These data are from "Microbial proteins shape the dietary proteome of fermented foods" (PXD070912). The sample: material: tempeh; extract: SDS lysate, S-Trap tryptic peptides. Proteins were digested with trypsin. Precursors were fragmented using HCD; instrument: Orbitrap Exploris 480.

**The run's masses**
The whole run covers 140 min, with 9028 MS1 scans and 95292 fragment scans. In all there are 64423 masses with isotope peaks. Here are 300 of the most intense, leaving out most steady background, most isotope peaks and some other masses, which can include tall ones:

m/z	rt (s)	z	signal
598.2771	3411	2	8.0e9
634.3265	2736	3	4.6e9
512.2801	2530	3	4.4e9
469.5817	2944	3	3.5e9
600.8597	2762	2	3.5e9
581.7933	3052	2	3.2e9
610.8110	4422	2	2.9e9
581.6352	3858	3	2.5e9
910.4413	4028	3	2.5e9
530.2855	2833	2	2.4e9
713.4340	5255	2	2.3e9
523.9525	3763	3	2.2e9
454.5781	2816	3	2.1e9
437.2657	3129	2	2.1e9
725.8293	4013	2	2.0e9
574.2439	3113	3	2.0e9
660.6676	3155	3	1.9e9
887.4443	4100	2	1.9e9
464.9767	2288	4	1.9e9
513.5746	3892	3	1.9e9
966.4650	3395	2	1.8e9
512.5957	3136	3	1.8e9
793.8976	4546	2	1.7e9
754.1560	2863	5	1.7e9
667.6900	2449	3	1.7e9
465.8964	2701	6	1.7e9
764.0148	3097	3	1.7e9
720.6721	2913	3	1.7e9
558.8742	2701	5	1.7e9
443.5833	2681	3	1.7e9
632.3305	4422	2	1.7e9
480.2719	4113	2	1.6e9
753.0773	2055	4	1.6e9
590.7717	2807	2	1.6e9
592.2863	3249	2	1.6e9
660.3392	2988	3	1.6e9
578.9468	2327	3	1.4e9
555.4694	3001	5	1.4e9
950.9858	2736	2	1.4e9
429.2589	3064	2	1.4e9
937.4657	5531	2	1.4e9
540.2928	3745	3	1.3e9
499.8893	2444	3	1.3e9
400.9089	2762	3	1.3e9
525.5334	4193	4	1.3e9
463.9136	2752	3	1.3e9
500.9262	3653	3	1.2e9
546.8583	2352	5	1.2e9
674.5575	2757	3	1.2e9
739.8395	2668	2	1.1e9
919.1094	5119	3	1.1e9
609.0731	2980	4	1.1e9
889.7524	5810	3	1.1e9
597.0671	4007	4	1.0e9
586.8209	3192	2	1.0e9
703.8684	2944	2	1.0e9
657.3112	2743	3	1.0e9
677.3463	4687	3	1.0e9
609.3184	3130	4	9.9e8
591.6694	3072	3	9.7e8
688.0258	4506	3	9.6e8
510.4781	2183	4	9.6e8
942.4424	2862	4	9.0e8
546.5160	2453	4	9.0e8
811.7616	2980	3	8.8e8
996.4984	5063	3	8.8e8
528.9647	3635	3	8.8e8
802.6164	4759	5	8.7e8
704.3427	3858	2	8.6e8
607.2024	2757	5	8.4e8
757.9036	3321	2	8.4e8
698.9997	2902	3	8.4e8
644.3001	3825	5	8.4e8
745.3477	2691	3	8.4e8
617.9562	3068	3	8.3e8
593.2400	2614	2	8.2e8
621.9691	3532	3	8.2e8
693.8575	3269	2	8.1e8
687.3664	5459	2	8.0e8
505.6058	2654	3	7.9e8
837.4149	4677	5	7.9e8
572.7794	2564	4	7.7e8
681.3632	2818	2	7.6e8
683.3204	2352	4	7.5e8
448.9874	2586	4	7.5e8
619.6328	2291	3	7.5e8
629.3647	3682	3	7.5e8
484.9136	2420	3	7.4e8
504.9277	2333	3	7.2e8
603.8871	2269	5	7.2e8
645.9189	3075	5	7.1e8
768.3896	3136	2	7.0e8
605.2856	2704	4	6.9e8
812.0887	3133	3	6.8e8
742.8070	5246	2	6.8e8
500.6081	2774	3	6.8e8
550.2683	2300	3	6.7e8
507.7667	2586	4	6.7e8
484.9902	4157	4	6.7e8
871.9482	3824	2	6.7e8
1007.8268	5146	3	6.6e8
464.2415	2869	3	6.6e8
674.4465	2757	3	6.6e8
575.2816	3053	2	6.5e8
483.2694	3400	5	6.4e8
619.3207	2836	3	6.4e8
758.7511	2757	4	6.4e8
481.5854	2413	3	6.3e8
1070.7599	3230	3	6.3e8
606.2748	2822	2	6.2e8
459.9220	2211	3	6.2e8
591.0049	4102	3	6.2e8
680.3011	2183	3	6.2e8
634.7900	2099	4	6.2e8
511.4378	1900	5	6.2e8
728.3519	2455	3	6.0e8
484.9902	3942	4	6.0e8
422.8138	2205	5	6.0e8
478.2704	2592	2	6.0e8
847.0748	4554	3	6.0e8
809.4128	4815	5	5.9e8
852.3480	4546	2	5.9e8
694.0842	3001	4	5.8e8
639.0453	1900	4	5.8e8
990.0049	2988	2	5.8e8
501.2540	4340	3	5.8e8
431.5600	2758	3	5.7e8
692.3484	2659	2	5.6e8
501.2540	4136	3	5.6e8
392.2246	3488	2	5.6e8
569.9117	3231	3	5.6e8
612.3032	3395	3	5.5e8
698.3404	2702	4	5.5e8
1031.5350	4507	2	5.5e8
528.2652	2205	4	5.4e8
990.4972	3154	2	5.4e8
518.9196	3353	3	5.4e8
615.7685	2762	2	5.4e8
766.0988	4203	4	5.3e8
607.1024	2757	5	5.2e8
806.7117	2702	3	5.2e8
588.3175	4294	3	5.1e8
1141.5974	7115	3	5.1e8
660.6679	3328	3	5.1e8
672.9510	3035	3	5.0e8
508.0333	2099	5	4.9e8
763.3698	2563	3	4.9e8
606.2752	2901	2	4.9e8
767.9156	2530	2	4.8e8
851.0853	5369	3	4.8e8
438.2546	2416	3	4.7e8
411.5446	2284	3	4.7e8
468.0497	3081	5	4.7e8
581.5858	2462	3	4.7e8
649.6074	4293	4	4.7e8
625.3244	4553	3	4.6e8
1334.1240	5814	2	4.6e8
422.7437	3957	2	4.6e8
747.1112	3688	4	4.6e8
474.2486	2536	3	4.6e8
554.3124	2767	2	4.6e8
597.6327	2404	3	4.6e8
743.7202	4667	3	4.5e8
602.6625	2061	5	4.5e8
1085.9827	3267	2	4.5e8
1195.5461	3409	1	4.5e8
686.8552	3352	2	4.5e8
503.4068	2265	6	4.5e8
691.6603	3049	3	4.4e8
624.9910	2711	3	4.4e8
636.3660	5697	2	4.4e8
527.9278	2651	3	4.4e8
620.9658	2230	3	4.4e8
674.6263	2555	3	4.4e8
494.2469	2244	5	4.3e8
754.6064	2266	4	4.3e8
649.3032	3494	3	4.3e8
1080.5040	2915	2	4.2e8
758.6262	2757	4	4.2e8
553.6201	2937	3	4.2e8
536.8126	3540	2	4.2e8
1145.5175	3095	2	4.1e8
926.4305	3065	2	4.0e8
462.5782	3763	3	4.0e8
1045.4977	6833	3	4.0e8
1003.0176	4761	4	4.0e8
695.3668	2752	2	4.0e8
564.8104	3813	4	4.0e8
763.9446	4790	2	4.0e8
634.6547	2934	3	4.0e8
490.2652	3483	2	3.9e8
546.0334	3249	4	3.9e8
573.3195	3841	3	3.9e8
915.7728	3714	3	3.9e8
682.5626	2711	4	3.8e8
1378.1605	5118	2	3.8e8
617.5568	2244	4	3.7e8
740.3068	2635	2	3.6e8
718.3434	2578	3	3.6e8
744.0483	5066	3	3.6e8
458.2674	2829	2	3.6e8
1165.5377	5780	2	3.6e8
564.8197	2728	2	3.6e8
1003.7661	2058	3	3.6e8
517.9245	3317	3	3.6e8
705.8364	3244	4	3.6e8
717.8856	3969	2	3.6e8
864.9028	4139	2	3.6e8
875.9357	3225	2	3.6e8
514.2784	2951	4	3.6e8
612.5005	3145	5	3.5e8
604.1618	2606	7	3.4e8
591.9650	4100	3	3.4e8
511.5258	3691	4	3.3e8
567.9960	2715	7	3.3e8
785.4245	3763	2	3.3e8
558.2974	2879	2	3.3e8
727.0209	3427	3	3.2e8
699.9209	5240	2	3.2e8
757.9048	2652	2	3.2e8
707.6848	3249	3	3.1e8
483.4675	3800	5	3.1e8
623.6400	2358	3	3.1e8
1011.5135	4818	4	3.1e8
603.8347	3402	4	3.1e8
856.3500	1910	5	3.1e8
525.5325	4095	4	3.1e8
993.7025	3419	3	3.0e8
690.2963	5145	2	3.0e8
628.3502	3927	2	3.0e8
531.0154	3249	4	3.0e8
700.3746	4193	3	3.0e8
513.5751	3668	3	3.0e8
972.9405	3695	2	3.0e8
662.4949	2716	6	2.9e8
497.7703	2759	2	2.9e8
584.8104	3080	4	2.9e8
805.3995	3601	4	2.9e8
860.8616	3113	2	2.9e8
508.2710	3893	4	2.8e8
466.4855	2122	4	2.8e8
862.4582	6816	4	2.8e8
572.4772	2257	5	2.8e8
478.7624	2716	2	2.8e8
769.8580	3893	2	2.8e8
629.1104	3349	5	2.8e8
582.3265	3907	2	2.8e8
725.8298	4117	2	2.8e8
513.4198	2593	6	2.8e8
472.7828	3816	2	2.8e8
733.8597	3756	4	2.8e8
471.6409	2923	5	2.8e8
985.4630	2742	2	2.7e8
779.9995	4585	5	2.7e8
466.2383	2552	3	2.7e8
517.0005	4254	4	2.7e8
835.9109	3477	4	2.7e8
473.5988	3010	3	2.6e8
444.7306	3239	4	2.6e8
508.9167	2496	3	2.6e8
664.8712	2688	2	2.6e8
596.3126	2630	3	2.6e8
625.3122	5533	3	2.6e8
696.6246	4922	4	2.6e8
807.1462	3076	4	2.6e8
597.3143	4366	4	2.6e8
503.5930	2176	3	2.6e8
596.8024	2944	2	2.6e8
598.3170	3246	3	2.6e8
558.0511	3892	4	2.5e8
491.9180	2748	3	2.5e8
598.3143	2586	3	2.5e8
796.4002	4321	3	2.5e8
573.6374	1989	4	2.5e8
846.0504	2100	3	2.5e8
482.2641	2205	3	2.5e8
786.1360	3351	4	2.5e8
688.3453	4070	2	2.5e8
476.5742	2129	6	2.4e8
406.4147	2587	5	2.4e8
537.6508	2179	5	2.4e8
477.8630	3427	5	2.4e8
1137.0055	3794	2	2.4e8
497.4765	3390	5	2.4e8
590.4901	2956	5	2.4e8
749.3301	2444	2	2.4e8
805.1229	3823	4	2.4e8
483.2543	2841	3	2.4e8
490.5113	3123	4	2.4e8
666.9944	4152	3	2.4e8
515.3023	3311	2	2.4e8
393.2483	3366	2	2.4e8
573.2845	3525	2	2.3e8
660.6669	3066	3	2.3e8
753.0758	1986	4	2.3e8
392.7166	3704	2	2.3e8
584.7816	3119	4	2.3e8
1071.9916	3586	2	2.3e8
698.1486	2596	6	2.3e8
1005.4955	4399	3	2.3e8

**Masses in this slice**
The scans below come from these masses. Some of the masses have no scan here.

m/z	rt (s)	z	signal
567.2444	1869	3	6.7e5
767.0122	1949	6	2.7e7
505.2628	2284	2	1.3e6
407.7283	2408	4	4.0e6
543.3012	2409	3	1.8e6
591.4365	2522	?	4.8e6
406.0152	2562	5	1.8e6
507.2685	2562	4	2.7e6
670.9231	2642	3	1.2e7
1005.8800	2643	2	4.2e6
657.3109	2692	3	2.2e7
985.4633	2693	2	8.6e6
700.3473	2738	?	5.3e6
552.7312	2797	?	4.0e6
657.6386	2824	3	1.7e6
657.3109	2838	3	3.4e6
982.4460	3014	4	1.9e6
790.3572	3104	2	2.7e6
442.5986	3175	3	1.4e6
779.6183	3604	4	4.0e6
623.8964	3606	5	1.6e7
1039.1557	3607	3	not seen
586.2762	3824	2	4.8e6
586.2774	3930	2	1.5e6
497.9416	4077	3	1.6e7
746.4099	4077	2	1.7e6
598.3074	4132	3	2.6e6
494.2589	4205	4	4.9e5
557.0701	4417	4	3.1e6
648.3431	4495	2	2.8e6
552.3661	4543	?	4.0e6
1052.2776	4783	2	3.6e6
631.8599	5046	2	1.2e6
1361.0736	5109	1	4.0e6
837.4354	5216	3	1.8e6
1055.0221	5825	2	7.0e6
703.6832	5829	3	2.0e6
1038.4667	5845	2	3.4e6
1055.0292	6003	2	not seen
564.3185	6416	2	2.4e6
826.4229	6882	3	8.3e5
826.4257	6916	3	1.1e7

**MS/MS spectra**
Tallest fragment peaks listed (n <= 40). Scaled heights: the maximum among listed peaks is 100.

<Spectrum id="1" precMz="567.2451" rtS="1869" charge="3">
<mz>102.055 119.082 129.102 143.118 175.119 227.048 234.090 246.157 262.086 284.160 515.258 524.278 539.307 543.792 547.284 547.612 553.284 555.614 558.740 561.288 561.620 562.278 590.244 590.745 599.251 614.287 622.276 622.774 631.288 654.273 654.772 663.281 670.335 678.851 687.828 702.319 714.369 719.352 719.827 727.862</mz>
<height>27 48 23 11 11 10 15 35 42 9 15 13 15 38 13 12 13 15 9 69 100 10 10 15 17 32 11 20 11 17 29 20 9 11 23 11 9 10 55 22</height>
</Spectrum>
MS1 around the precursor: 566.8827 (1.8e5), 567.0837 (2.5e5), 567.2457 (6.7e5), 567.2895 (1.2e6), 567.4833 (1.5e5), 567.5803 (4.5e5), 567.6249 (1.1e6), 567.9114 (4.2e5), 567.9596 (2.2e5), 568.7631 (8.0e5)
Candidates: {"TC[+57.0215]LQQC[+57.0215]DSM[+15.9949]KQER": "90%"}
Peaks accounted for: 175.12: y_1, 599.25: y_9²⁺, 663.28: y_10²⁺, 719.83: y_11²⁺, 262.09: b_2, 631.29: b_5, 590.24: y_9-H2O²⁺, 590.75: y_9-NH3²⁺, 654.27: y_10-H2O²⁺, 654.77: y_10-NH3²⁺, 687.83: y_11-CH4SO²⁺, 234.09: a_2, 102.06: immonium E

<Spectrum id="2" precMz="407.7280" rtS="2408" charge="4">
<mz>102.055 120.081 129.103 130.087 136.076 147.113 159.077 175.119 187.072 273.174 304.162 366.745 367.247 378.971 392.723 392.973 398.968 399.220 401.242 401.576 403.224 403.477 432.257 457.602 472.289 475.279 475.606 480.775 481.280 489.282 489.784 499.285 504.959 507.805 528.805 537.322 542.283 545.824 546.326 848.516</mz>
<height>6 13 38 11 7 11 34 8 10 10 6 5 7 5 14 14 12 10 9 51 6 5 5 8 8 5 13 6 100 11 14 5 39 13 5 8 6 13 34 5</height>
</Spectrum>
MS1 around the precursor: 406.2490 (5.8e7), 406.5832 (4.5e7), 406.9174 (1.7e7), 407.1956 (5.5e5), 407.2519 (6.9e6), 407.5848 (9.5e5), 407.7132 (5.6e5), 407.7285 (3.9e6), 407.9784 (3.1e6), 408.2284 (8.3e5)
Candidates: {"DAAREAALREIKER": "99%"}
Peaks accounted for: 175.12: y_1, 304.16: y_2, 432.26: y_3, 273.17: y_4²⁺, 472.29: y_7²⁺, 507.81: y_8²⁺, 457.60: y_11³⁺, 481.28: y_12³⁺, 504.96: y_13³⁺, 378.97: y_13⁴⁺, 187.07: b_2, 542.28: b_10²⁺, 159.08: a_2, 403.22: p-H2O⁴⁺, 102.06: immonium E, 403.48: p-H2O⁴⁺ iso1

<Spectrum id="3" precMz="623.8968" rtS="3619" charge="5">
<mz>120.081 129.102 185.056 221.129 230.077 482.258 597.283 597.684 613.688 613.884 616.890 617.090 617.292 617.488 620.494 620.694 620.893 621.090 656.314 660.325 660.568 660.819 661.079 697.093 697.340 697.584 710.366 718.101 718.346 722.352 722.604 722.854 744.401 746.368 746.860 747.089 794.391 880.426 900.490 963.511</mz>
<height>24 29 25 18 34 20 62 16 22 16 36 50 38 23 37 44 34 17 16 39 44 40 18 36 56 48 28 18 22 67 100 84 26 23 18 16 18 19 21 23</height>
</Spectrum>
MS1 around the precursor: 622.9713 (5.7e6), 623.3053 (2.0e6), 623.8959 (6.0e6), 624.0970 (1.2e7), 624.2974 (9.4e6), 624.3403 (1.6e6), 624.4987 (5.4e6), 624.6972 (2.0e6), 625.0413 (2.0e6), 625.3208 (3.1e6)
Candidates: {"DNTFNTWKEQHQHDENKPGVIGSMFR": "60%", "anything else": "40%"}
Peaks accounted for: 597.28: y_5, 710.37: y_6, 963.51: y_9, 482.26: y_9²⁺, 746.37: y_19³⁺, 230.08: b_2, 620.49: p-NH3⁵⁺, 120.08: immonium F, 620.69: p-NH3⁵⁺ iso1, 620.89: p-NH3⁵⁺ iso2, 621.09: p-NH3⁵⁺ iso3

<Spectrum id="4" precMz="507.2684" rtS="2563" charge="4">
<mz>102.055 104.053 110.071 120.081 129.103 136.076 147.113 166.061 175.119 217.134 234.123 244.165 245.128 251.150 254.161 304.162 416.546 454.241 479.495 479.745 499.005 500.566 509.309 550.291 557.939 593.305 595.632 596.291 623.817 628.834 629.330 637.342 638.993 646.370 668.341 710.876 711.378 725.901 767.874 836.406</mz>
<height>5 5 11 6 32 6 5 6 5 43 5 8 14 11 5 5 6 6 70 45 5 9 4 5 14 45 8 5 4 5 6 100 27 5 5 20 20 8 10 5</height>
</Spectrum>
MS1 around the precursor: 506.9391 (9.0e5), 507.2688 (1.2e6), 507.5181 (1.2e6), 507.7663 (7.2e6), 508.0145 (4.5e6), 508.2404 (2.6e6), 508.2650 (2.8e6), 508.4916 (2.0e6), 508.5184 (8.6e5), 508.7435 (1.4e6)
Candidates: {"MKNMASAAKEQVDIYKAK": "60%", "anything else": "40%"}
Peaks accounted for: 147.11: y_1, 509.31: y_4, 725.90: y_13²⁺, 129.10: y_1-H2O, 102.06: immonium E, 104.05: immonium M, 136.08: immonium Y

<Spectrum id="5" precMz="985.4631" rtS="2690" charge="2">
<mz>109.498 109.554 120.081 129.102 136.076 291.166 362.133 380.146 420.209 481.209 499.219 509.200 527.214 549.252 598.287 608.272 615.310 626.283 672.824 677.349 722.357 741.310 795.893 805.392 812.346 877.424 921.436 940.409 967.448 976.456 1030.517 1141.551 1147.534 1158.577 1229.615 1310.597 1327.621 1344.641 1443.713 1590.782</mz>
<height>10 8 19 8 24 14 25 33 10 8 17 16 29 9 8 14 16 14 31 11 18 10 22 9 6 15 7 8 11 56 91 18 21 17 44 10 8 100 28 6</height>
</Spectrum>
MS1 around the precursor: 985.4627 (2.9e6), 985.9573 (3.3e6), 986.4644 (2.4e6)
Candidates: {"ESYFVDAQPQQKEEGSK": "99%"}
Peaks accounted for: 291.17: y_3, 420.21: y_4, 549.25: y_5, 677.35: y_6, 1030.52: y_9, 1158.58: y_10, 1229.62: y_11, 615.31: y_11²⁺, 1344.64: y_12, 672.82: y_12²⁺, 1443.71: y_13, 722.36: y_13²⁺, 1590.78: y_14, 795.89: y_14²⁺, 877.42: y_15²⁺, 380.15: b_3, 527.21: b_4, 626.28: b_5, 741.31: b_6, 812.35: b_7, 940.41: b_8, 129.10: y_1-H2O, 1141.55: y_10-NH3, 1327.62: y_12-NH3, 362.13: b_3-H2O, 509.20: b_4-H2O, 608.27: b_5-H2O, 499.22: a_4, 598.29: a_5, 976.46: p-H2O²⁺, 120.08: immonium F, 136.08: immonium Y

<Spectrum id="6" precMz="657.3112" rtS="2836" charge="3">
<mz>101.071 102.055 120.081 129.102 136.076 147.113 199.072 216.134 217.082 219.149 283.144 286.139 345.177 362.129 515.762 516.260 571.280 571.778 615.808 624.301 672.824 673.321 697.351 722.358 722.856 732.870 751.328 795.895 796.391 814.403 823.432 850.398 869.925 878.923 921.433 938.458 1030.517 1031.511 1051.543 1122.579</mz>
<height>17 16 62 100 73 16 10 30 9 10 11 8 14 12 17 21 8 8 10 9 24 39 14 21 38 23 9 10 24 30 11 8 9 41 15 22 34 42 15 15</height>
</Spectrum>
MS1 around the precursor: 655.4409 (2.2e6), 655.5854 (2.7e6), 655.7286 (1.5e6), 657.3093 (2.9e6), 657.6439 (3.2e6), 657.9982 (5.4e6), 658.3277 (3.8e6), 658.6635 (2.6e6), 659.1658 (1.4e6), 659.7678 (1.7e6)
The same neutral mass as scan 5, in a different charge state, but 2 min later. Recurring here: scan 5's y_9, y_12²⁺, y_13²⁺ and y_14²⁺.
Candidates: {"ESYFVDAQPQQKEEGSK": "90%"}
Peaks accounted for: 147.11: y_1, 1030.52: y_9, 515.76: y_9²⁺, 672.82: y_12²⁺, 722.36: y_13²⁺, 795.90: y_14²⁺, 217.08: b_2, 129.10: y_1-H2O, 216.13: y_2-H2O, 571.28: y_10-NH3²⁺, 199.07: b_2-H2O, 102.06: a_1, 286.14: internal VDA, 101.07: immonium Q, 120.08: immonium F, 136.08: immonium Y, 516.26: y_9²⁺ iso1, 571.78: y_10-NH3²⁺ iso1, 673.32: y_12²⁺ iso1, 1031.51: y_9 iso1

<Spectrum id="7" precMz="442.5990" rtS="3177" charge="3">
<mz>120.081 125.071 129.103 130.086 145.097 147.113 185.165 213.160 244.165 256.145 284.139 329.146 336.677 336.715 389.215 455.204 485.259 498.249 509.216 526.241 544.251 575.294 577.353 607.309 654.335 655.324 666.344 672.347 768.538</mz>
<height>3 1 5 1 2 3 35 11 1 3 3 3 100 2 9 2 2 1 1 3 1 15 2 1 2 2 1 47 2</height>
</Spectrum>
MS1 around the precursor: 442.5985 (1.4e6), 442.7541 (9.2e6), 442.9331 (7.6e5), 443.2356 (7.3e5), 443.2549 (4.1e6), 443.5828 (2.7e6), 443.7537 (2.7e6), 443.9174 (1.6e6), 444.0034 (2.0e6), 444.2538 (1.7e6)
Candidates: {"ATGDNVGPLLLKK": "90%"}
Peaks accounted for: 147.11: y_1, 768.54: y_7, 577.35: y_11²⁺, 129.10: y_1-H2O, 130.09: y_1-NH3, 145.10: a_2

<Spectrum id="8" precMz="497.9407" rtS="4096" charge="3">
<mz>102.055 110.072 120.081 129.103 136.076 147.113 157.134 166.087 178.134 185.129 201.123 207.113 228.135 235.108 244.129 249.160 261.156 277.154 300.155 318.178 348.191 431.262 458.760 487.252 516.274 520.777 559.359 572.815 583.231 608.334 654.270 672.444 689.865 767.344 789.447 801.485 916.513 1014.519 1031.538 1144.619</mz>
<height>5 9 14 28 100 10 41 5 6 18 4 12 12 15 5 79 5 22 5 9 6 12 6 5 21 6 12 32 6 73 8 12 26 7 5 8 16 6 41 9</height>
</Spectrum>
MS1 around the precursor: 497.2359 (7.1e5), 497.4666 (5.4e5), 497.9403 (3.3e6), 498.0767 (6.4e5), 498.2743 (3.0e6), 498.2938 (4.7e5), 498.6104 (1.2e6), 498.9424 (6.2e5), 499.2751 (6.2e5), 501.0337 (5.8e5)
Candidates: {"LYALDDELKLGNK": "99%"}
Peaks accounted for: 147.11: y_1, 261.16: y_2, 318.18: y_3, 431.26: y_4, 559.36: y_5, 672.44: y_6, 801.49: y_7, 916.51: y_8, 458.76: y_8²⁺, 1031.54: y_9, 516.27: y_9²⁺, 1144.62: y_10, 572.82: y_10²⁺, 608.33: y_11²⁺, 689.87: y_12²⁺, 277.15: b_2, 348.19: b_3, 129.10: y_1-H2O, 244.13: y_2-NH3, 1014.52: y_9-NH3, 249.16: a_2, 157.13: internal AL-CO, 185.13: internal AL, 207.11: internal YA-CO, 235.11: internal YA, 300.16: internal ALD, 102.06: immonium E, 136.08: immonium Y

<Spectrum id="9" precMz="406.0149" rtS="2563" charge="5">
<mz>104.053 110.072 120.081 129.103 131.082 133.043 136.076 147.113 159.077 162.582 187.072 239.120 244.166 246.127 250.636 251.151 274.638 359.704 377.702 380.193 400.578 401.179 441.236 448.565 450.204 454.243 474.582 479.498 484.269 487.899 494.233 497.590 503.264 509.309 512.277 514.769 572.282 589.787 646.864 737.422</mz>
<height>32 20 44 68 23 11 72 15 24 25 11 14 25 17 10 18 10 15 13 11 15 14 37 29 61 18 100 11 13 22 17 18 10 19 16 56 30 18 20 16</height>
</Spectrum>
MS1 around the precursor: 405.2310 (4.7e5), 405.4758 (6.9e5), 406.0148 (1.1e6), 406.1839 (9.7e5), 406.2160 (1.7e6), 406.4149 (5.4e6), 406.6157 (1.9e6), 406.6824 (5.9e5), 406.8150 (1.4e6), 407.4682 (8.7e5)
Candidates: {"MKNMASAAKEQVDIYKAK": "90%"}
Peaks accounted for: 147.11: y_1, 509.31: y_4, 737.42: y_6, 646.86: y_11²⁺, 484.27: y_13³⁺, 129.10: y_1-H2O, 104.05: immonium M, 136.08: immonium Y

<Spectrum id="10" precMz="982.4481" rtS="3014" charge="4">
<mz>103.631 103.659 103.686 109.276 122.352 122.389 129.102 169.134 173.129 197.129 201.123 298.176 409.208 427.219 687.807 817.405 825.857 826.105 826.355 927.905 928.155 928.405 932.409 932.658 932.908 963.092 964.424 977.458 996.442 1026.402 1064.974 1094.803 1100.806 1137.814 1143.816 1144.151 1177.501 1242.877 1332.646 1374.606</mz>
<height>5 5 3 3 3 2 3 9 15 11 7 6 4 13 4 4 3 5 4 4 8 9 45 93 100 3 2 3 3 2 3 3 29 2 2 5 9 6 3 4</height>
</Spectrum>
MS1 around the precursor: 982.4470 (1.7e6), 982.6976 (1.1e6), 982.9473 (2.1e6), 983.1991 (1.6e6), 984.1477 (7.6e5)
Candidates: {"TVPVTEPESTGEAAESNVHDAESSKPTEDDGPSESAAAK": "60%", "anything else": "40%"}
Peaks accounted for: 817.41: y_9, 409.21: y_9²⁺, 1374.61: y_14, 687.81: y_14²⁺, 996.44: y_20²⁺, 1064.97: y_21²⁺, 1100.81: y_33³⁺, 1143.82: y_34³⁺, 1177.50: y_35³⁺, 1242.88: y_37³⁺, 932.41: y_37⁴⁺, 201.12: b_2, 298.18: b_3, 129.10: y_1-H2O, 173.13: a_2, 427.22: internal PVTE, 932.66: y_37⁴⁺ iso1, 932.91: y_37⁴⁺ iso2, 1144.15: y_34³⁺ iso1

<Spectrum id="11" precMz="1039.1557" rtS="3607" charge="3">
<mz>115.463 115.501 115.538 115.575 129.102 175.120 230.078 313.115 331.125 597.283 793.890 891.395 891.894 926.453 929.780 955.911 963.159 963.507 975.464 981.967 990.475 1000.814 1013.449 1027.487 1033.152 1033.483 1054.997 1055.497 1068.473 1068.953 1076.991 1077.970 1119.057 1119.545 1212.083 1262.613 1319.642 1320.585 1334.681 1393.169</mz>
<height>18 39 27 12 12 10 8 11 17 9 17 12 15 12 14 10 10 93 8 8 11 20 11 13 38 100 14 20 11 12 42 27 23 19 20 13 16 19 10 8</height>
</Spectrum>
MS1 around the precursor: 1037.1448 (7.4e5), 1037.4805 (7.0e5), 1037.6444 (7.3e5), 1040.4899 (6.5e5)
Candidates: {"DNTFNTWKEQHQHDENKPGVIGSMFR": "99%"}
Peaks accounted for: 175.12: y_1, 597.28: y_5, 963.51: y_9, 1334.68: y_12, 793.89: y_14²⁺, 926.45: y_16²⁺, 990.48: y_17²⁺, 1055.00: y_18²⁺, 1119.06: y_19²⁺, 1212.08: y_20²⁺, 1262.61: y_21²⁺, 1319.64: y_22²⁺, 1393.17: y_23²⁺, 1000.81: y_25³⁺, 230.08: b_2, 331.13: b_3, 891.40: b_14²⁺, 955.91: b_15²⁺, 1076.99: b_17²⁺, 981.97: y_17-NH3²⁺, 313.12: b_3-H2O, 1068.47: b_17-NH3²⁺, 1033.15: p-H2O³⁺, 1033.48: p-NH3³⁺, 891.89: b_14²⁺ iso1, 1055.50: y_18²⁺ iso1

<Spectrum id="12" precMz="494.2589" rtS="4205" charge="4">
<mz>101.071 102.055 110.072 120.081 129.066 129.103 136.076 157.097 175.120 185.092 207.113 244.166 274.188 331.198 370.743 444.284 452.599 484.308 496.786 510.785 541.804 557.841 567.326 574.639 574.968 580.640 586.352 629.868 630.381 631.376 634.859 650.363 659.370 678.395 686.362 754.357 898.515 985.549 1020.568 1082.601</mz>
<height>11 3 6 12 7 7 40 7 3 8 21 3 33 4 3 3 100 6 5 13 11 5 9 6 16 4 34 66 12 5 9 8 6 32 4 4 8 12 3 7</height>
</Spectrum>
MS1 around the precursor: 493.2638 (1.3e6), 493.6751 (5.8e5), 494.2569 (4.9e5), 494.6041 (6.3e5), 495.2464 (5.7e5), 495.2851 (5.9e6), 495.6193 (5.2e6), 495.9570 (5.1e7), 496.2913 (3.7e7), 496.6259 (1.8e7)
Candidates: unknown

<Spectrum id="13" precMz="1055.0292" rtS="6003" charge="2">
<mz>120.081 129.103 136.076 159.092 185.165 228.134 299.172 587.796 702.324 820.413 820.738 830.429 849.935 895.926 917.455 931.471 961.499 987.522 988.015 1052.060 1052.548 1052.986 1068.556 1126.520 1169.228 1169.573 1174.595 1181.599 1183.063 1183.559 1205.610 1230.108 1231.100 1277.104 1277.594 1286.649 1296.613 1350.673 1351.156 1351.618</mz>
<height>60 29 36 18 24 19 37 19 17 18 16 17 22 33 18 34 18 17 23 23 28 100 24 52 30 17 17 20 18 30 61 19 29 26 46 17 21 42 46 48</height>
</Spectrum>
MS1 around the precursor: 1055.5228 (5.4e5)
Candidates: {"ITADALDLDGYTVDEALASR": "60%", "anything else": "40%"}
Peaks accounted for: 961.50: y_9, 1181.60: y_11, 1296.61: y_12, 136.08: immonium Y

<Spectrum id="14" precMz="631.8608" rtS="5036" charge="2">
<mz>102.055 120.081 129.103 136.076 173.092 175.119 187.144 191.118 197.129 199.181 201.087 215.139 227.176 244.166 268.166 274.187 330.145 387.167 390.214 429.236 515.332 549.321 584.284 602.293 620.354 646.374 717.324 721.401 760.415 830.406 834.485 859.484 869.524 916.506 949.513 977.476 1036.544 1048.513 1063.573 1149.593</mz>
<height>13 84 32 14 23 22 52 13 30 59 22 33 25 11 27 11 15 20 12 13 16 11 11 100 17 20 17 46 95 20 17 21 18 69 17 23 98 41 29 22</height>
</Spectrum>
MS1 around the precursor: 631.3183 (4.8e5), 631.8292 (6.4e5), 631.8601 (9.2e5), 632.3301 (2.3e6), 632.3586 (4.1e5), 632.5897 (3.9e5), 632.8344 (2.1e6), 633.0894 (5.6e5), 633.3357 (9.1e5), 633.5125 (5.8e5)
Candidates: {"ILSDITAFGGIR": "99%"}
Peaks accounted for: 175.12: y_1, 549.32: y_5, 620.35: y_6, 721.40: y_7, 834.49: y_8, 949.51: y_9, 1036.54: y_10, 227.18: b_2, 429.24: b_4, 199.18: a_2, 120.08: immonium F

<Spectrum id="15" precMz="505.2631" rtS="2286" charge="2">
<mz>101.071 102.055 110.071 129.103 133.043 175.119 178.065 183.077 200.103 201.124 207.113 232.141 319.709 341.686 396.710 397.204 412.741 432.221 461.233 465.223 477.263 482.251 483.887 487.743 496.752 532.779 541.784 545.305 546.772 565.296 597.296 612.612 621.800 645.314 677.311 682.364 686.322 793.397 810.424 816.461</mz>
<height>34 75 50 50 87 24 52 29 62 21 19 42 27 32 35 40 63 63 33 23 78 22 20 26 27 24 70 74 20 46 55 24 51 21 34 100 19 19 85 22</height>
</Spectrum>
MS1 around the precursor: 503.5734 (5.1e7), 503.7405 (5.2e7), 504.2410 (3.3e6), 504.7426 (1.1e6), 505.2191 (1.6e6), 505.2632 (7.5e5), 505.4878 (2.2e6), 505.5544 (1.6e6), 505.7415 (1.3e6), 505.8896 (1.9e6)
Candidates: {"AQQHLAEGR": "99%"}
Peaks accounted for: 175.12: y_1, 232.14: y_2, 432.22: y_4, 545.31: y_5, 682.36: y_6, 341.69: y_6²⁺, 810.42: y_7, 200.10: b_2, 465.22: b_4, 793.40: y_7-NH3, 396.71: y_7-H2O²⁺, 397.20: y_7-NH3²⁺, 461.23: y_8-NH3²⁺, 183.08: b_2-NH3, 496.75: p-NH3²⁺, 101.07: immonium Q, 102.06: immonium E, 110.07: immonium H

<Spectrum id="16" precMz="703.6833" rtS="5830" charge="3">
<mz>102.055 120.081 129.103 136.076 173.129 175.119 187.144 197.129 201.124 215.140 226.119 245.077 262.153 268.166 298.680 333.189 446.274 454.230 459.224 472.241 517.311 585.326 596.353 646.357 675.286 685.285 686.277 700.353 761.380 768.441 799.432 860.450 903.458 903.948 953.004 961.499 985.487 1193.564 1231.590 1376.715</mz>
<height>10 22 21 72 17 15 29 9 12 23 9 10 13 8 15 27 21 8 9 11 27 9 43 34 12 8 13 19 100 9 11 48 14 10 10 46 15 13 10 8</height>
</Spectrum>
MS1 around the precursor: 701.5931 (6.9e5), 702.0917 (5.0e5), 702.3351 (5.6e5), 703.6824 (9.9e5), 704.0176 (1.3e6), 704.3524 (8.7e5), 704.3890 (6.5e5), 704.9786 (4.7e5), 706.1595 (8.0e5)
Candidates: {"ITADALDLDGYTVDEALASR": "99%"}
Peaks accounted for: 175.12: y_1, 262.15: y_2, 333.19: y_3, 446.27: y_4, 517.31: y_5, 646.36: y_6, 761.38: y_7, 860.45: y_8, 961.50: y_9, 215.14: b_2, 472.24: b_5, 585.33: b_6, 700.35: b_7, 985.49: b_10, 197.13: b_2-H2O, 268.17: b_3-H2O, 454.23: b_5-H2O, 1231.59: b_12-H2O, 187.14: a_2, 173.13: internal TV-CO, 201.12: internal TV, 245.08: internal DE, 102.06: immonium E, 136.08: immonium Y

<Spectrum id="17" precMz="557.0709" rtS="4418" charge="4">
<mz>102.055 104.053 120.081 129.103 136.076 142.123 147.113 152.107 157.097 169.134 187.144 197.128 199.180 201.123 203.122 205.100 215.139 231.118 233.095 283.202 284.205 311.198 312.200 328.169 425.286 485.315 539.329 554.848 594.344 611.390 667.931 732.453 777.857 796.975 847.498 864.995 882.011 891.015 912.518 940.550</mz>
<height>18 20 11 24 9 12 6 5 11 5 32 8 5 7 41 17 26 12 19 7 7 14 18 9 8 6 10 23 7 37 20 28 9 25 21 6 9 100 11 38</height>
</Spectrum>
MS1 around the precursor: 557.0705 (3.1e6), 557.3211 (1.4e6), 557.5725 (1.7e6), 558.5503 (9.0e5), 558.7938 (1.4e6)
Candidates: {"LTMVSTEEILLERPKPLGAK": "99%"}
Peaks accounted for: 147.11: y_1, 554.85: y_10²⁺, 611.39: y_11²⁺, 667.93: y_12²⁺, 732.45: y_13²⁺, 796.98: y_14²⁺, 847.50: y_15²⁺, 891.02: y_16²⁺, 594.34: y_16³⁺, 940.55: y_17²⁺, 215.14: b_2, 129.10: y_1-H2O, 201.12: y_2-NH3, 882.01: y_16-H2O²⁺, 197.13: b_2-H2O, 328.17: b_3-H2O, 187.14: a_2, 203.12: internal MV-CO, 205.10: internal TM-CO, 231.12: internal MV, 233.10: internal TM, 102.06: immonium E, 104.05: immonium M

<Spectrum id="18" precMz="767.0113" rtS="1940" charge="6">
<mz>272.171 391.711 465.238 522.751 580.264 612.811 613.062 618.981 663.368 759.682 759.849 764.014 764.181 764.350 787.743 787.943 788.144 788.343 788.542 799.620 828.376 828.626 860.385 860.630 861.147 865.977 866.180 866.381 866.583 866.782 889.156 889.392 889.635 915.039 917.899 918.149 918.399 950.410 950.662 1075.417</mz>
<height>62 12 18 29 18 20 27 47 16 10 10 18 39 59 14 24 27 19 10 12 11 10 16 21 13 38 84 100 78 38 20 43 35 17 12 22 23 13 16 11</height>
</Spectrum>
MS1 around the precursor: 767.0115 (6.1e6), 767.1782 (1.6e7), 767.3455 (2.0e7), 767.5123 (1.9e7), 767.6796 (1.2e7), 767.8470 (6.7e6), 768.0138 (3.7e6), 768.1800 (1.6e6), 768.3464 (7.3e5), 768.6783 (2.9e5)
Candidates: none found

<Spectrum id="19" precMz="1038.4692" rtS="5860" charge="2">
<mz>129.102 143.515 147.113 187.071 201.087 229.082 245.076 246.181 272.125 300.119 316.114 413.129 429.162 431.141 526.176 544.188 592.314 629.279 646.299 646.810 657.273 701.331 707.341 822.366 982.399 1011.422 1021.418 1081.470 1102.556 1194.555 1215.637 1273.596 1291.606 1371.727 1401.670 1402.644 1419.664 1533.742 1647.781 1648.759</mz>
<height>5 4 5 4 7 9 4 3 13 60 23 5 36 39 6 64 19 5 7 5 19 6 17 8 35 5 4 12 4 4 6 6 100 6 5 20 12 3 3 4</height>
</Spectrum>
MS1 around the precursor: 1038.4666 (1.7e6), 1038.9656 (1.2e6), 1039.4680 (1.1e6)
Candidates: {"[+42.0106]-ADAEDIEPLVC[+57.0215]DNGTGMVK": "90%"}
Peaks accounted for: 147.11: y_1, 246.18: y_2, 592.31: y_6, 1419.66: y_13, 1647.78: y_15, 229.08: b_2, 300.12: b_3, 429.16: b_4, 544.19: b_5, 657.27: b_6, 129.10: y_1-H2O, 1273.60: y_12-NH3, 1402.64: y_13-NH3, 701.33: y_13-H2O²⁺, 526.18: b_5-H2O, 201.09: a_2, 272.13: a_3, 629.28: a_6, 187.07: internal DA, 245.08: internal ED, 316.11: internal DAE, 431.14: internal DAED

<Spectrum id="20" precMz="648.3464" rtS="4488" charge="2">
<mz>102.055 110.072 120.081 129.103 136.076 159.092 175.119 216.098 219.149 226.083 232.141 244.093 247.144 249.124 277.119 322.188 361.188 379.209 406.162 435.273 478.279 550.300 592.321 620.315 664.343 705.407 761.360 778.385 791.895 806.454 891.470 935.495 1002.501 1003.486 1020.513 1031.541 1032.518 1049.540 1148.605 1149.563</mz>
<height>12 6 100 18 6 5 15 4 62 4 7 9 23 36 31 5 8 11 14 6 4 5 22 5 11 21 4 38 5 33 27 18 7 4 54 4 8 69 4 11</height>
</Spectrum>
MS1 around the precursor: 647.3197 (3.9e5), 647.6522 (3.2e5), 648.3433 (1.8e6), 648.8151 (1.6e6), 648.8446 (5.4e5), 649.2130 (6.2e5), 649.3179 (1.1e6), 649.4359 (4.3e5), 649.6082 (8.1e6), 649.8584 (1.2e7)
Candidates: {"FVNETINVFGR": "90%"}
Peaks accounted for: 175.12: y_1, 232.14: y_2, 379.21: y_3, 478.28: y_4, 592.32: y_5, 705.41: y_6, 806.45: y_7, 935.50: y_8, 1049.54: y_9, 1148.61: y_10, 247.14: b_2, 361.19: b_3, 1032.52: y_9-NH3, 219.15: a_2, 216.10: internal NE-CO, 226.08: internal NE-H2O, 244.09: internal NE, 102.06: immonium E, 120.08: immonium F
Likely co-fragmented peptide: FEELNNDLFR, 2+, precursor 648.82. Ions: 277.12: b_2, 322.19: y_2, 406.16: b_3, 435.27: y_3, 550.30: y_4, 664.34: y_5, 778.39: y_6, 891.47: y_7, 1020.51: y_8, 1149.56: y_9

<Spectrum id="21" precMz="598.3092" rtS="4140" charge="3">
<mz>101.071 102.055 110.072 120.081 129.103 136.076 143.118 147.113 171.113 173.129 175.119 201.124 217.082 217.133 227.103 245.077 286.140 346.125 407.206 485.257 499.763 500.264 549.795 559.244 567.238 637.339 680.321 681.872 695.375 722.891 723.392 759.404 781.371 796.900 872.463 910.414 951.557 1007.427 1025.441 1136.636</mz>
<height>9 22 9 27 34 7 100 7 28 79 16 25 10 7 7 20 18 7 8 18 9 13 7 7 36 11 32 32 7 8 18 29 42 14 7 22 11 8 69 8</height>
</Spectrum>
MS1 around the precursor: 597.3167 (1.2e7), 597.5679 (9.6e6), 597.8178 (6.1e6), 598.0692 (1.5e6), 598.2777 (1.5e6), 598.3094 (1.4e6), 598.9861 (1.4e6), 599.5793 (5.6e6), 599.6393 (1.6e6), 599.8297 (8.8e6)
Candidates: {"SLDDPENASFLESIKK": "90%"}
Peaks accounted for: 147.11: y_1, 951.56: y_8, 1136.64: y_10, 681.87: y_12²⁺, 796.90: y_14²⁺, 201.12: b_2, 129.10: y_1-H2O, 173.13: a_2, 102.06: immonium E, 120.08: immonium F

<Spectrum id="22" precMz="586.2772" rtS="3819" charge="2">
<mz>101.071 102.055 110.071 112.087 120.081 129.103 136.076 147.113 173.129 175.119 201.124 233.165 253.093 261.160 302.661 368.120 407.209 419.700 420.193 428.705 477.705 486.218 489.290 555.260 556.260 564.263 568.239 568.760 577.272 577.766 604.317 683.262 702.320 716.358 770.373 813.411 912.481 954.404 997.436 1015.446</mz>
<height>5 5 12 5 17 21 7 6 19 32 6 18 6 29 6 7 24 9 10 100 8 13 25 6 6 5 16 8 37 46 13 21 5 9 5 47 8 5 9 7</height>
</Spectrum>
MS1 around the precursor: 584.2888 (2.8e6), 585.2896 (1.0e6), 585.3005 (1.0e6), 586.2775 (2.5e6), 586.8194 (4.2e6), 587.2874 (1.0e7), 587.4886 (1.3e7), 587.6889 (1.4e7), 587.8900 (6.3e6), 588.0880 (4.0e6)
Candidates: {"SIDHDDGTRR": "99%"}
Peaks accounted for: 175.12: y_1, 489.29: y_4, 604.32: y_5, 302.66: y_5²⁺, 428.71: y_7²⁺, 486.22: y_8²⁺, 201.12: b_2, 568.24: b_5, 683.26: b_6, 997.44: b_9, 702.32: y_6-NH3, 419.70: y_7-H2O²⁺, 420.19: y_7-NH3²⁺, 954.40: y_8-NH3, 477.71: y_8-NH3²⁺, 173.13: a_2, 577.27: p-H2O²⁺, 577.77: p-NH3²⁺, 253.09: internal DH, 368.12: internal DHD, 110.07: immonium H, 112.09: immonium R-NH3

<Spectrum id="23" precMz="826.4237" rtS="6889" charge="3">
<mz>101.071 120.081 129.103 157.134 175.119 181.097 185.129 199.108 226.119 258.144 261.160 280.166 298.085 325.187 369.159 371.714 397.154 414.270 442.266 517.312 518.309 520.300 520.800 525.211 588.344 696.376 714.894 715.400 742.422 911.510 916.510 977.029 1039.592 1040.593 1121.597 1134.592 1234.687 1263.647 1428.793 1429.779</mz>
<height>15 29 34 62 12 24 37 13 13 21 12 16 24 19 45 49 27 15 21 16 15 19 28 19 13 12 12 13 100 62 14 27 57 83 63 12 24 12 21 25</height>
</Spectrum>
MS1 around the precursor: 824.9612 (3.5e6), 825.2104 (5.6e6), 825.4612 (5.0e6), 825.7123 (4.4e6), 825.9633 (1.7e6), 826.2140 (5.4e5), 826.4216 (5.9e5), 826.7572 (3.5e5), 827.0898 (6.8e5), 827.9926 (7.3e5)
Candidates: not identified

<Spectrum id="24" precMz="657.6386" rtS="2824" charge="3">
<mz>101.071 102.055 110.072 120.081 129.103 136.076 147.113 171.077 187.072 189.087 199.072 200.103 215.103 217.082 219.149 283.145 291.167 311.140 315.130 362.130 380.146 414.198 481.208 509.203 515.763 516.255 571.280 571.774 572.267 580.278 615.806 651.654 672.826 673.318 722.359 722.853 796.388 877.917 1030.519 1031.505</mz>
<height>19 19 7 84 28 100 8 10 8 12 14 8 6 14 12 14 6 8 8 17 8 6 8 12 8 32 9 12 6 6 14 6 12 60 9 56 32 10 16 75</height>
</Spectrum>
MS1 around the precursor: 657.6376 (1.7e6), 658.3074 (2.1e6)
Candidates: {"ESYFVDAQPQQ[+0.9840]KEEGSK": "45%", "ESYFVDAQPQ[+0.9840]QKEEGSK": "45%", "ESYFVDAQ[+0.9840]PQQKEEGSK": "10%"}
The site of the modification is ambiguous.
Peaks accounted for, assuming the first: 147.11: y_1, 291.17: y_3, 1031.51: y_9, 516.26: y_9²⁺, 615.81: y_11²⁺, 673.32: y_12²⁺, 722.85: y_13²⁺, 796.39: y_14²⁺, 877.92: y_15²⁺, 217.08: b_2, 380.15: b_3, 129.10: y_1-H2O, 571.28: y_10-H2O²⁺, 571.77: y_10-NH3²⁺, 199.07: b_2-H2O, 509.20: b_4-H2O, 102.06: a_1, 189.09: a_2, 187.07: internal DA, 200.10: internal AQ, 215.10: internal VD, 283.15: internal YF-CO, 311.14: internal YF, 315.13: internal DAQ, 414.20: internal VDAQ, 101.07: immonium Q, 120.08: immonium F, 136.08: immonium Y

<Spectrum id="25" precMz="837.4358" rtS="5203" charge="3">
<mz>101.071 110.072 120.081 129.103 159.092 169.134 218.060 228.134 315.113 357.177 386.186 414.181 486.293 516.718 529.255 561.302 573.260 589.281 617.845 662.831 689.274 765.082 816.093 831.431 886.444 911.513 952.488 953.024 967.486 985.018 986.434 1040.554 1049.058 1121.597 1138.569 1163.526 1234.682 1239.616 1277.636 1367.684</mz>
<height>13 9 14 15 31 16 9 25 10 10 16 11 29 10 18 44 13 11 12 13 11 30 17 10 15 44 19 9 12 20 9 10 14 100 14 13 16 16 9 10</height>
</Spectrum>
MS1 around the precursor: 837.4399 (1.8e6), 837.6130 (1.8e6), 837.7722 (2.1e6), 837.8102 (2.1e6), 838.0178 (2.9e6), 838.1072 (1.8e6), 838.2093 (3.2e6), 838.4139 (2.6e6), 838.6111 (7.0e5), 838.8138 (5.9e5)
Candidates: {"C[+57.0215]GPVQM[+15.9949]PYTLLLPSSKEGLTFR": "90%"}
Peaks accounted for: 1121.60: y_10, 561.30: y_10²⁺, 1234.68: y_11, 617.85: y_11²⁺, 911.51: y_16²⁺, 1049.06: y_18²⁺, 765.08: y_20³⁺, 218.06: b_2, 315.11: b_3, 414.18: b_4, 689.27: b_6, 1163.53: b_10, 1040.55: y_18-NH3²⁺, 886.44: b_16-NH3²⁺, 386.19: a_4, 831.43: p-H2O³⁺, 228.13: internal VQ, 101.07: immonium Q, 120.08: immonium F

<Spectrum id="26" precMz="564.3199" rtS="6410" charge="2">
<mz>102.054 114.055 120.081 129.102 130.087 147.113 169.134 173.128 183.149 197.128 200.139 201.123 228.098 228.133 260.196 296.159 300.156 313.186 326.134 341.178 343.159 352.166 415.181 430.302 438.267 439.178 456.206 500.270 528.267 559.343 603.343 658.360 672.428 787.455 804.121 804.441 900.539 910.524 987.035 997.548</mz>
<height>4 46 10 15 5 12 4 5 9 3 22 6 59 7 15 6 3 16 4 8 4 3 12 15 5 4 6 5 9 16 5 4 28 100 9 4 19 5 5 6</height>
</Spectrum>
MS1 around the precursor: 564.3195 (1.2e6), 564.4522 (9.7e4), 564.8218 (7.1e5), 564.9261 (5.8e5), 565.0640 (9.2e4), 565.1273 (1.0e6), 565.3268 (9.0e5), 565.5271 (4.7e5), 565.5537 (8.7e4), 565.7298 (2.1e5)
Candidates: {"[+42.0106]-ANIDIEGILK": "99%"}
Peaks accounted for: 147.11: y_1, 260.20: y_2, 430.30: y_4, 559.34: y_5, 672.43: y_6, 787.46: y_7, 900.54: y_8, 114.06: b_1, 228.10: b_2, 341.18: b_3, 456.21: b_4, 129.10: y_1-H2O, 130.09: y_1-NH3, 997.55: y_9-NH3, 439.18: b_4-NH3, 313.19: a_3, 200.14: internal NI-CO, 228.13: internal NI, 300.16: internal IEG, 343.16: internal NID, 415.18: internal DIEG, 102.05: immonium E

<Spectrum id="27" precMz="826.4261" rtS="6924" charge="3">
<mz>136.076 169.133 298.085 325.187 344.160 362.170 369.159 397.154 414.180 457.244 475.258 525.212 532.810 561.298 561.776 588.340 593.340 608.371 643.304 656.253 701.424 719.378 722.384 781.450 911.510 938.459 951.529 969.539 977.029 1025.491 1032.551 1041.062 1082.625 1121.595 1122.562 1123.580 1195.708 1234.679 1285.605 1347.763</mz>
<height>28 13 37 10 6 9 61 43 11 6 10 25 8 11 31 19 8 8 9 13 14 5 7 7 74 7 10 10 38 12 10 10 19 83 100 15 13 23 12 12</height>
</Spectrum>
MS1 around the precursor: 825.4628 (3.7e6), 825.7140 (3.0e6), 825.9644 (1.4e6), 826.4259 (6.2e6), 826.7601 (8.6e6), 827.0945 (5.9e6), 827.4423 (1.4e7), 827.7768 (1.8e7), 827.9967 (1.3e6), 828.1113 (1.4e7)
Candidates: {"C[+39.9949]GPVQMPYTLLLPSSKEGLTFR": "40%", "anything else": "60%"}
Peaks accounted for: 593.34: y_5, 722.38: y_6, 1121.60: y_10, 561.30: y_10²⁺, 1234.68: y_11, 1347.76: y_12, 781.45: y_14²⁺, 911.51: y_16²⁺, 977.03: y_17²⁺, 1041.06: y_18²⁺, 298.09: b_3, 397.15: b_4, 525.21: b_5, 656.25: b_6, 1032.55: y_18-NH3²⁺, 369.16: a_4, 325.19: internal PVQ, 344.16: internal PYT-H2O, 362.17: internal PYT, 475.26: internal PYTL, 588.34: internal PYTLL, 701.42: internal PYTLLL, 136.08: immonium Y

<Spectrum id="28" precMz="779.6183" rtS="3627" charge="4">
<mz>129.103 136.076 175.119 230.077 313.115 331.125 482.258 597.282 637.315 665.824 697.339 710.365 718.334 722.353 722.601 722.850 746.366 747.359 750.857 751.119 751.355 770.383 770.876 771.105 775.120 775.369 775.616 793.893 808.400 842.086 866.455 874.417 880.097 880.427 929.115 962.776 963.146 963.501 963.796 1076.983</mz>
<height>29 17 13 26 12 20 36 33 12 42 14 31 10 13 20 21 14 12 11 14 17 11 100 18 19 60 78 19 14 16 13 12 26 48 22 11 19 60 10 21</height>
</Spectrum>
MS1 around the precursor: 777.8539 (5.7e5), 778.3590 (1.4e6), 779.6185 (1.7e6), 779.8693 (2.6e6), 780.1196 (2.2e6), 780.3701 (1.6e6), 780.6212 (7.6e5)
The same neutral mass as scan 11, in a different charge state and at about the same time. Recurring here: that scan's b_2, b_3, b_17²⁺, y_1, y_5, y_9 and y_14²⁺.
Candidates: {"DNTFNTWKEQHQHDENKPGVIGSMFR": "90%"}
Peaks accounted for: 175.12: y_1, 597.28: y_5, 710.37: y_6, 866.46: y_8, 963.50: y_9, 482.26: y_9²⁺, 793.89: y_14²⁺, 746.37: y_19³⁺, 808.40: y_20³⁺, 842.09: y_21³⁺, 880.10: y_22³⁺, 929.12: y_23³⁺, 722.35: y_24⁴⁺, 750.86: y_25⁴⁺, 230.08: b_2, 331.13: b_3, 1076.98: b_17²⁺, 313.12: b_3-H2O, 775.12: p-H2O⁴⁺, 775.37: p-NH3⁴⁺, 722.60: y_24⁴⁺ iso1, 722.85: y_24⁴⁺ iso2, 775.62: p-NH3⁴⁺ iso1, 880.43: y_22³⁺ iso1

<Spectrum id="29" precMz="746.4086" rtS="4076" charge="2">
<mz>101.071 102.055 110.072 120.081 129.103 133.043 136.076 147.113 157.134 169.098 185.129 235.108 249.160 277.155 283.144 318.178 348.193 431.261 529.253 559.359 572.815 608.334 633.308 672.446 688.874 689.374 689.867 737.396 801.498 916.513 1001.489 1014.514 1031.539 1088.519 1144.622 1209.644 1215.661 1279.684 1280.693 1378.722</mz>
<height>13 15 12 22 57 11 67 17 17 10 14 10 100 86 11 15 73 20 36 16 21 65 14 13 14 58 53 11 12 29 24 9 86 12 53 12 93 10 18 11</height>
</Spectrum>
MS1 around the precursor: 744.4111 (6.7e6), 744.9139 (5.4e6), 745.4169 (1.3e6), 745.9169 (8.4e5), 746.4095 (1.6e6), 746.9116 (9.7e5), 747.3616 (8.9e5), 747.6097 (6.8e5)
Same neutral mass as scan 8, in a different charge state and at about the same time. The peaks in common include that scan's y_5, y_6, y_8, y_9, y_10, y_10²⁺, y_11²⁺ and y_12²⁺.
Candidates: {"LYALDDELKLGNK": "99%"}
Peaks accounted for: 147.11: y_1, 318.18: y_3, 431.26: y_4, 559.36: y_5, 672.45: y_6, 916.51: y_8, 1031.54: y_9, 1144.62: y_10, 572.82: y_10²⁺, 1215.66: y_11, 608.33: y_11²⁺, 1378.72: y_12, 689.87: y_12²⁺, 277.16: b_2, 348.19: b_3, 129.10: y_1-H2O, 1014.51: y_9-NH3, 249.16: a_2, 737.40: p-H2O²⁺, 157.13: internal AL-CO, 185.13: internal AL, 235.11: internal YA, 102.06: immonium E, 136.08: immonium Y

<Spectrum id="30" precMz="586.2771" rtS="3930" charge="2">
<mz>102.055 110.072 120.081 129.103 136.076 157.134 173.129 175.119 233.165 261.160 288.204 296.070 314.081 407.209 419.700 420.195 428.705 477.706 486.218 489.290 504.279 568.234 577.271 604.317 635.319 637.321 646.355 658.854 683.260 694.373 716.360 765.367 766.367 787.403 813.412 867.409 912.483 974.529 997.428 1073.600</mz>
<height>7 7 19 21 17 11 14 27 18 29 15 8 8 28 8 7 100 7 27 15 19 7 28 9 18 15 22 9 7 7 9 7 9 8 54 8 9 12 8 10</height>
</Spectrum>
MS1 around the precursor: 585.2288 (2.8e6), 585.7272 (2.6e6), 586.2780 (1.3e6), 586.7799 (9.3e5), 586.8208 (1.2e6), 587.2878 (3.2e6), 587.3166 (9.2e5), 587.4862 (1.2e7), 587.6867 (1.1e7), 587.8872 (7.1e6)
The same precursor as scan 22, but 2 min later. Shared peaks include that scan's b_5, b_6, b_9, y_1, y_4, y_5, y_7²⁺ and y_8²⁺.
Candidates: {"SIDHDDGTRR": "99%"}
Peaks accounted for: 175.12: y_1, 489.29: y_4, 604.32: y_5, 428.71: y_7²⁺, 486.22: y_8²⁺, 568.23: b_5, 683.26: b_6, 997.43: b_9, 419.70: y_7-H2O²⁺, 420.20: y_7-NH3²⁺, 477.71: y_8-NH3²⁺, 173.13: a_2, 577.27: p-H2O²⁺, 110.07: immonium H

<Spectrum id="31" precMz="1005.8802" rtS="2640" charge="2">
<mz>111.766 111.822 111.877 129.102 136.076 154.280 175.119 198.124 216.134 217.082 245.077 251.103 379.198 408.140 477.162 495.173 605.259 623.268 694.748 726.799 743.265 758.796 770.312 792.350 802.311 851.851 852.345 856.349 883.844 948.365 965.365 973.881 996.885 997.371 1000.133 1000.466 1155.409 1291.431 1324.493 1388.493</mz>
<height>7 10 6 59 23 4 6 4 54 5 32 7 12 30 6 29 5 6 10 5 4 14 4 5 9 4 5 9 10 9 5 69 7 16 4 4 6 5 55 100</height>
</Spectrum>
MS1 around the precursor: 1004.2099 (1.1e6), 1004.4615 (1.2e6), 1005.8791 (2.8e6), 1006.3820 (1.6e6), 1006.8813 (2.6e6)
Candidates: {"DEYSKPC[+57.0215]C[+57.0215]DLC[+57.0215]M[+15.9949]C[+57.0215]TR": "99%"}
Peaks accounted for: 175.12: y_1, 743.27: y_5, 856.35: y_6, 1291.43: y_9, 1388.49: y_10, 694.75: y_10²⁺, 758.80: y_11²⁺, 802.31: y_12²⁺, 883.84: y_13²⁺, 948.37: y_14²⁺, 245.08: b_2, 408.14: b_3, 495.17: b_4, 623.27: b_5, 1155.41: b_9, 792.35: y_6-CH4SO, 1324.49: y_10-CH4SO, 726.80: y_11-CH4SO²⁺, 770.31: y_12-CH4SO²⁺, 477.16: b_4-H2O, 605.26: b_5-H2O, 217.08: a_2, 973.88: p-CH4SO²⁺, 997.37: p-NH3²⁺, 198.12: internal SK-H2O, 216.13: internal SK, 251.10: internal YS, 379.20: internal YSK, 136.08: immonium Y

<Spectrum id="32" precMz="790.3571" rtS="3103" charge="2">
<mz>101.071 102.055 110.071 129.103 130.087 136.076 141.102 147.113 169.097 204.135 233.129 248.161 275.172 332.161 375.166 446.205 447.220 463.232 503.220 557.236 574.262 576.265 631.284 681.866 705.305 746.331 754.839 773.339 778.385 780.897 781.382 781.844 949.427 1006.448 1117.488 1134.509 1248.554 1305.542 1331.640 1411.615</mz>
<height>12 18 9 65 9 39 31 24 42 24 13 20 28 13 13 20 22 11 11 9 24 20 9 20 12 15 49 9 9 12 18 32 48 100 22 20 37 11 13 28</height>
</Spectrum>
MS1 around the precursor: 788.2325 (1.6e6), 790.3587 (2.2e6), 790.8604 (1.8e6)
Candidates: {"APYNQGPFEEGDAGK": "99%"}
Peaks accounted for: 147.11: y_1, 204.14: y_2, 275.17: y_3, 447.22: y_5, 576.27: y_6, 705.31: y_7, 949.43: y_9, 1006.45: y_10, 1134.51: y_11, 1248.55: y_12, 1411.62: y_13, 754.84: y_14²⁺, 169.10: b_2, 332.16: b_3, 446.21: b_4, 574.26: b_5, 631.28: b_6, 1305.54: b_12, 129.10: y_1-H2O, 130.09: y_1-NH3, 1117.49: y_11-NH3, 746.33: y_14-NH3²⁺, 557.24: b_5-NH3, 141.10: a_2, 781.84: p-NH3²⁺, 375.17: internal PYN, 101.07: immonium Q, 102.06: immonium E, 136.08: immonium Y

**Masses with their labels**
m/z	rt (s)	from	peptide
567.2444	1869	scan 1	TC[+57.0215]LQQC[+57.0215]DSM[+15.9949]KQER
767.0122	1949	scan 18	no label
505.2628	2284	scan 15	AQQHLAEGR
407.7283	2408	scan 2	DAAREAALREIKER
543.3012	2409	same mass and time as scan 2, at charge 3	DAAREAALREIKER
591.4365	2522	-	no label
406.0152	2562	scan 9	MKNMASAAKEQVDIYKAK
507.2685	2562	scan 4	MKNMASAAKEQVDIYKAK (uncertain)
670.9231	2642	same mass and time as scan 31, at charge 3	DEYSKPC[+57.0215]C[+57.0215]DLC[+57.0215]M[+15.9949]C[+57.0215]TR
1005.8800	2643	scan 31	DEYSKPC[+57.0215]C[+57.0215]DLC[+57.0215]M[+15.9949]C[+57.0215]TR
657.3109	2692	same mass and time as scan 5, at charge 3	ESYFVDAQPQQKEEGSK
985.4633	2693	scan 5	ESYFVDAQPQQKEEGSK
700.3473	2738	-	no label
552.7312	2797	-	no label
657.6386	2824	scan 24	ESYFVDAQPQQ[+0.9840]KEEGSK (site uncertain)
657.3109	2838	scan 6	ESYFVDAQPQQKEEGSK
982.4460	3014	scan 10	TVPVTEPESTGEAAESNVHDAESSKPTEDDGPSESAAAK (uncertain)
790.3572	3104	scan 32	APYNQGPFEEGDAGK
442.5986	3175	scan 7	ATGDNVGPLLLKK
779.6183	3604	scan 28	DNTFNTWKEQHQHDENKPGVIGSMFR
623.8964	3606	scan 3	DNTFNTWKEQHQHDENKPGVIGSMFR (uncertain)
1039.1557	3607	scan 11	DNTFNTWKEQHQHDENKPGVIGSMFR
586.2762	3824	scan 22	SIDHDDGTRR
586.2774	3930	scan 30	SIDHDDGTRR
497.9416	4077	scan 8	LYALDDELKLGNK
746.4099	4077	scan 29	LYALDDELKLGNK
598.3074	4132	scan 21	SLDDPENASFLESIKK
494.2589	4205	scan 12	no label
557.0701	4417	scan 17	LTMVSTEEILLERPKPLGAK
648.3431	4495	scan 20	FVNETINVFGR
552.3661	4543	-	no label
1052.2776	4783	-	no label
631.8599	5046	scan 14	ILSDITAFGGIR
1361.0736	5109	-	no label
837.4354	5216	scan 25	C[+57.0215]GPVQM[+15.9949]PYTLLLPSSKEGLTFR
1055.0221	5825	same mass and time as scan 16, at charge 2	ITADALDLDGYTVDEALASR
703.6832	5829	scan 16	ITADALDLDGYTVDEALASR
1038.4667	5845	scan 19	[+42.0106]-ADAEDIEPLVC[+57.0215]DNGTGMVK
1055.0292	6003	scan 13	ITADALDLDGYTVDEALASR (uncertain)
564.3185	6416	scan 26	[+42.0106]-ANIDIEGILK
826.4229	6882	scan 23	no label
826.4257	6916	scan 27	C[+39.9949]GPVQMPYTLLLPSSKEGLTFR (only a guess)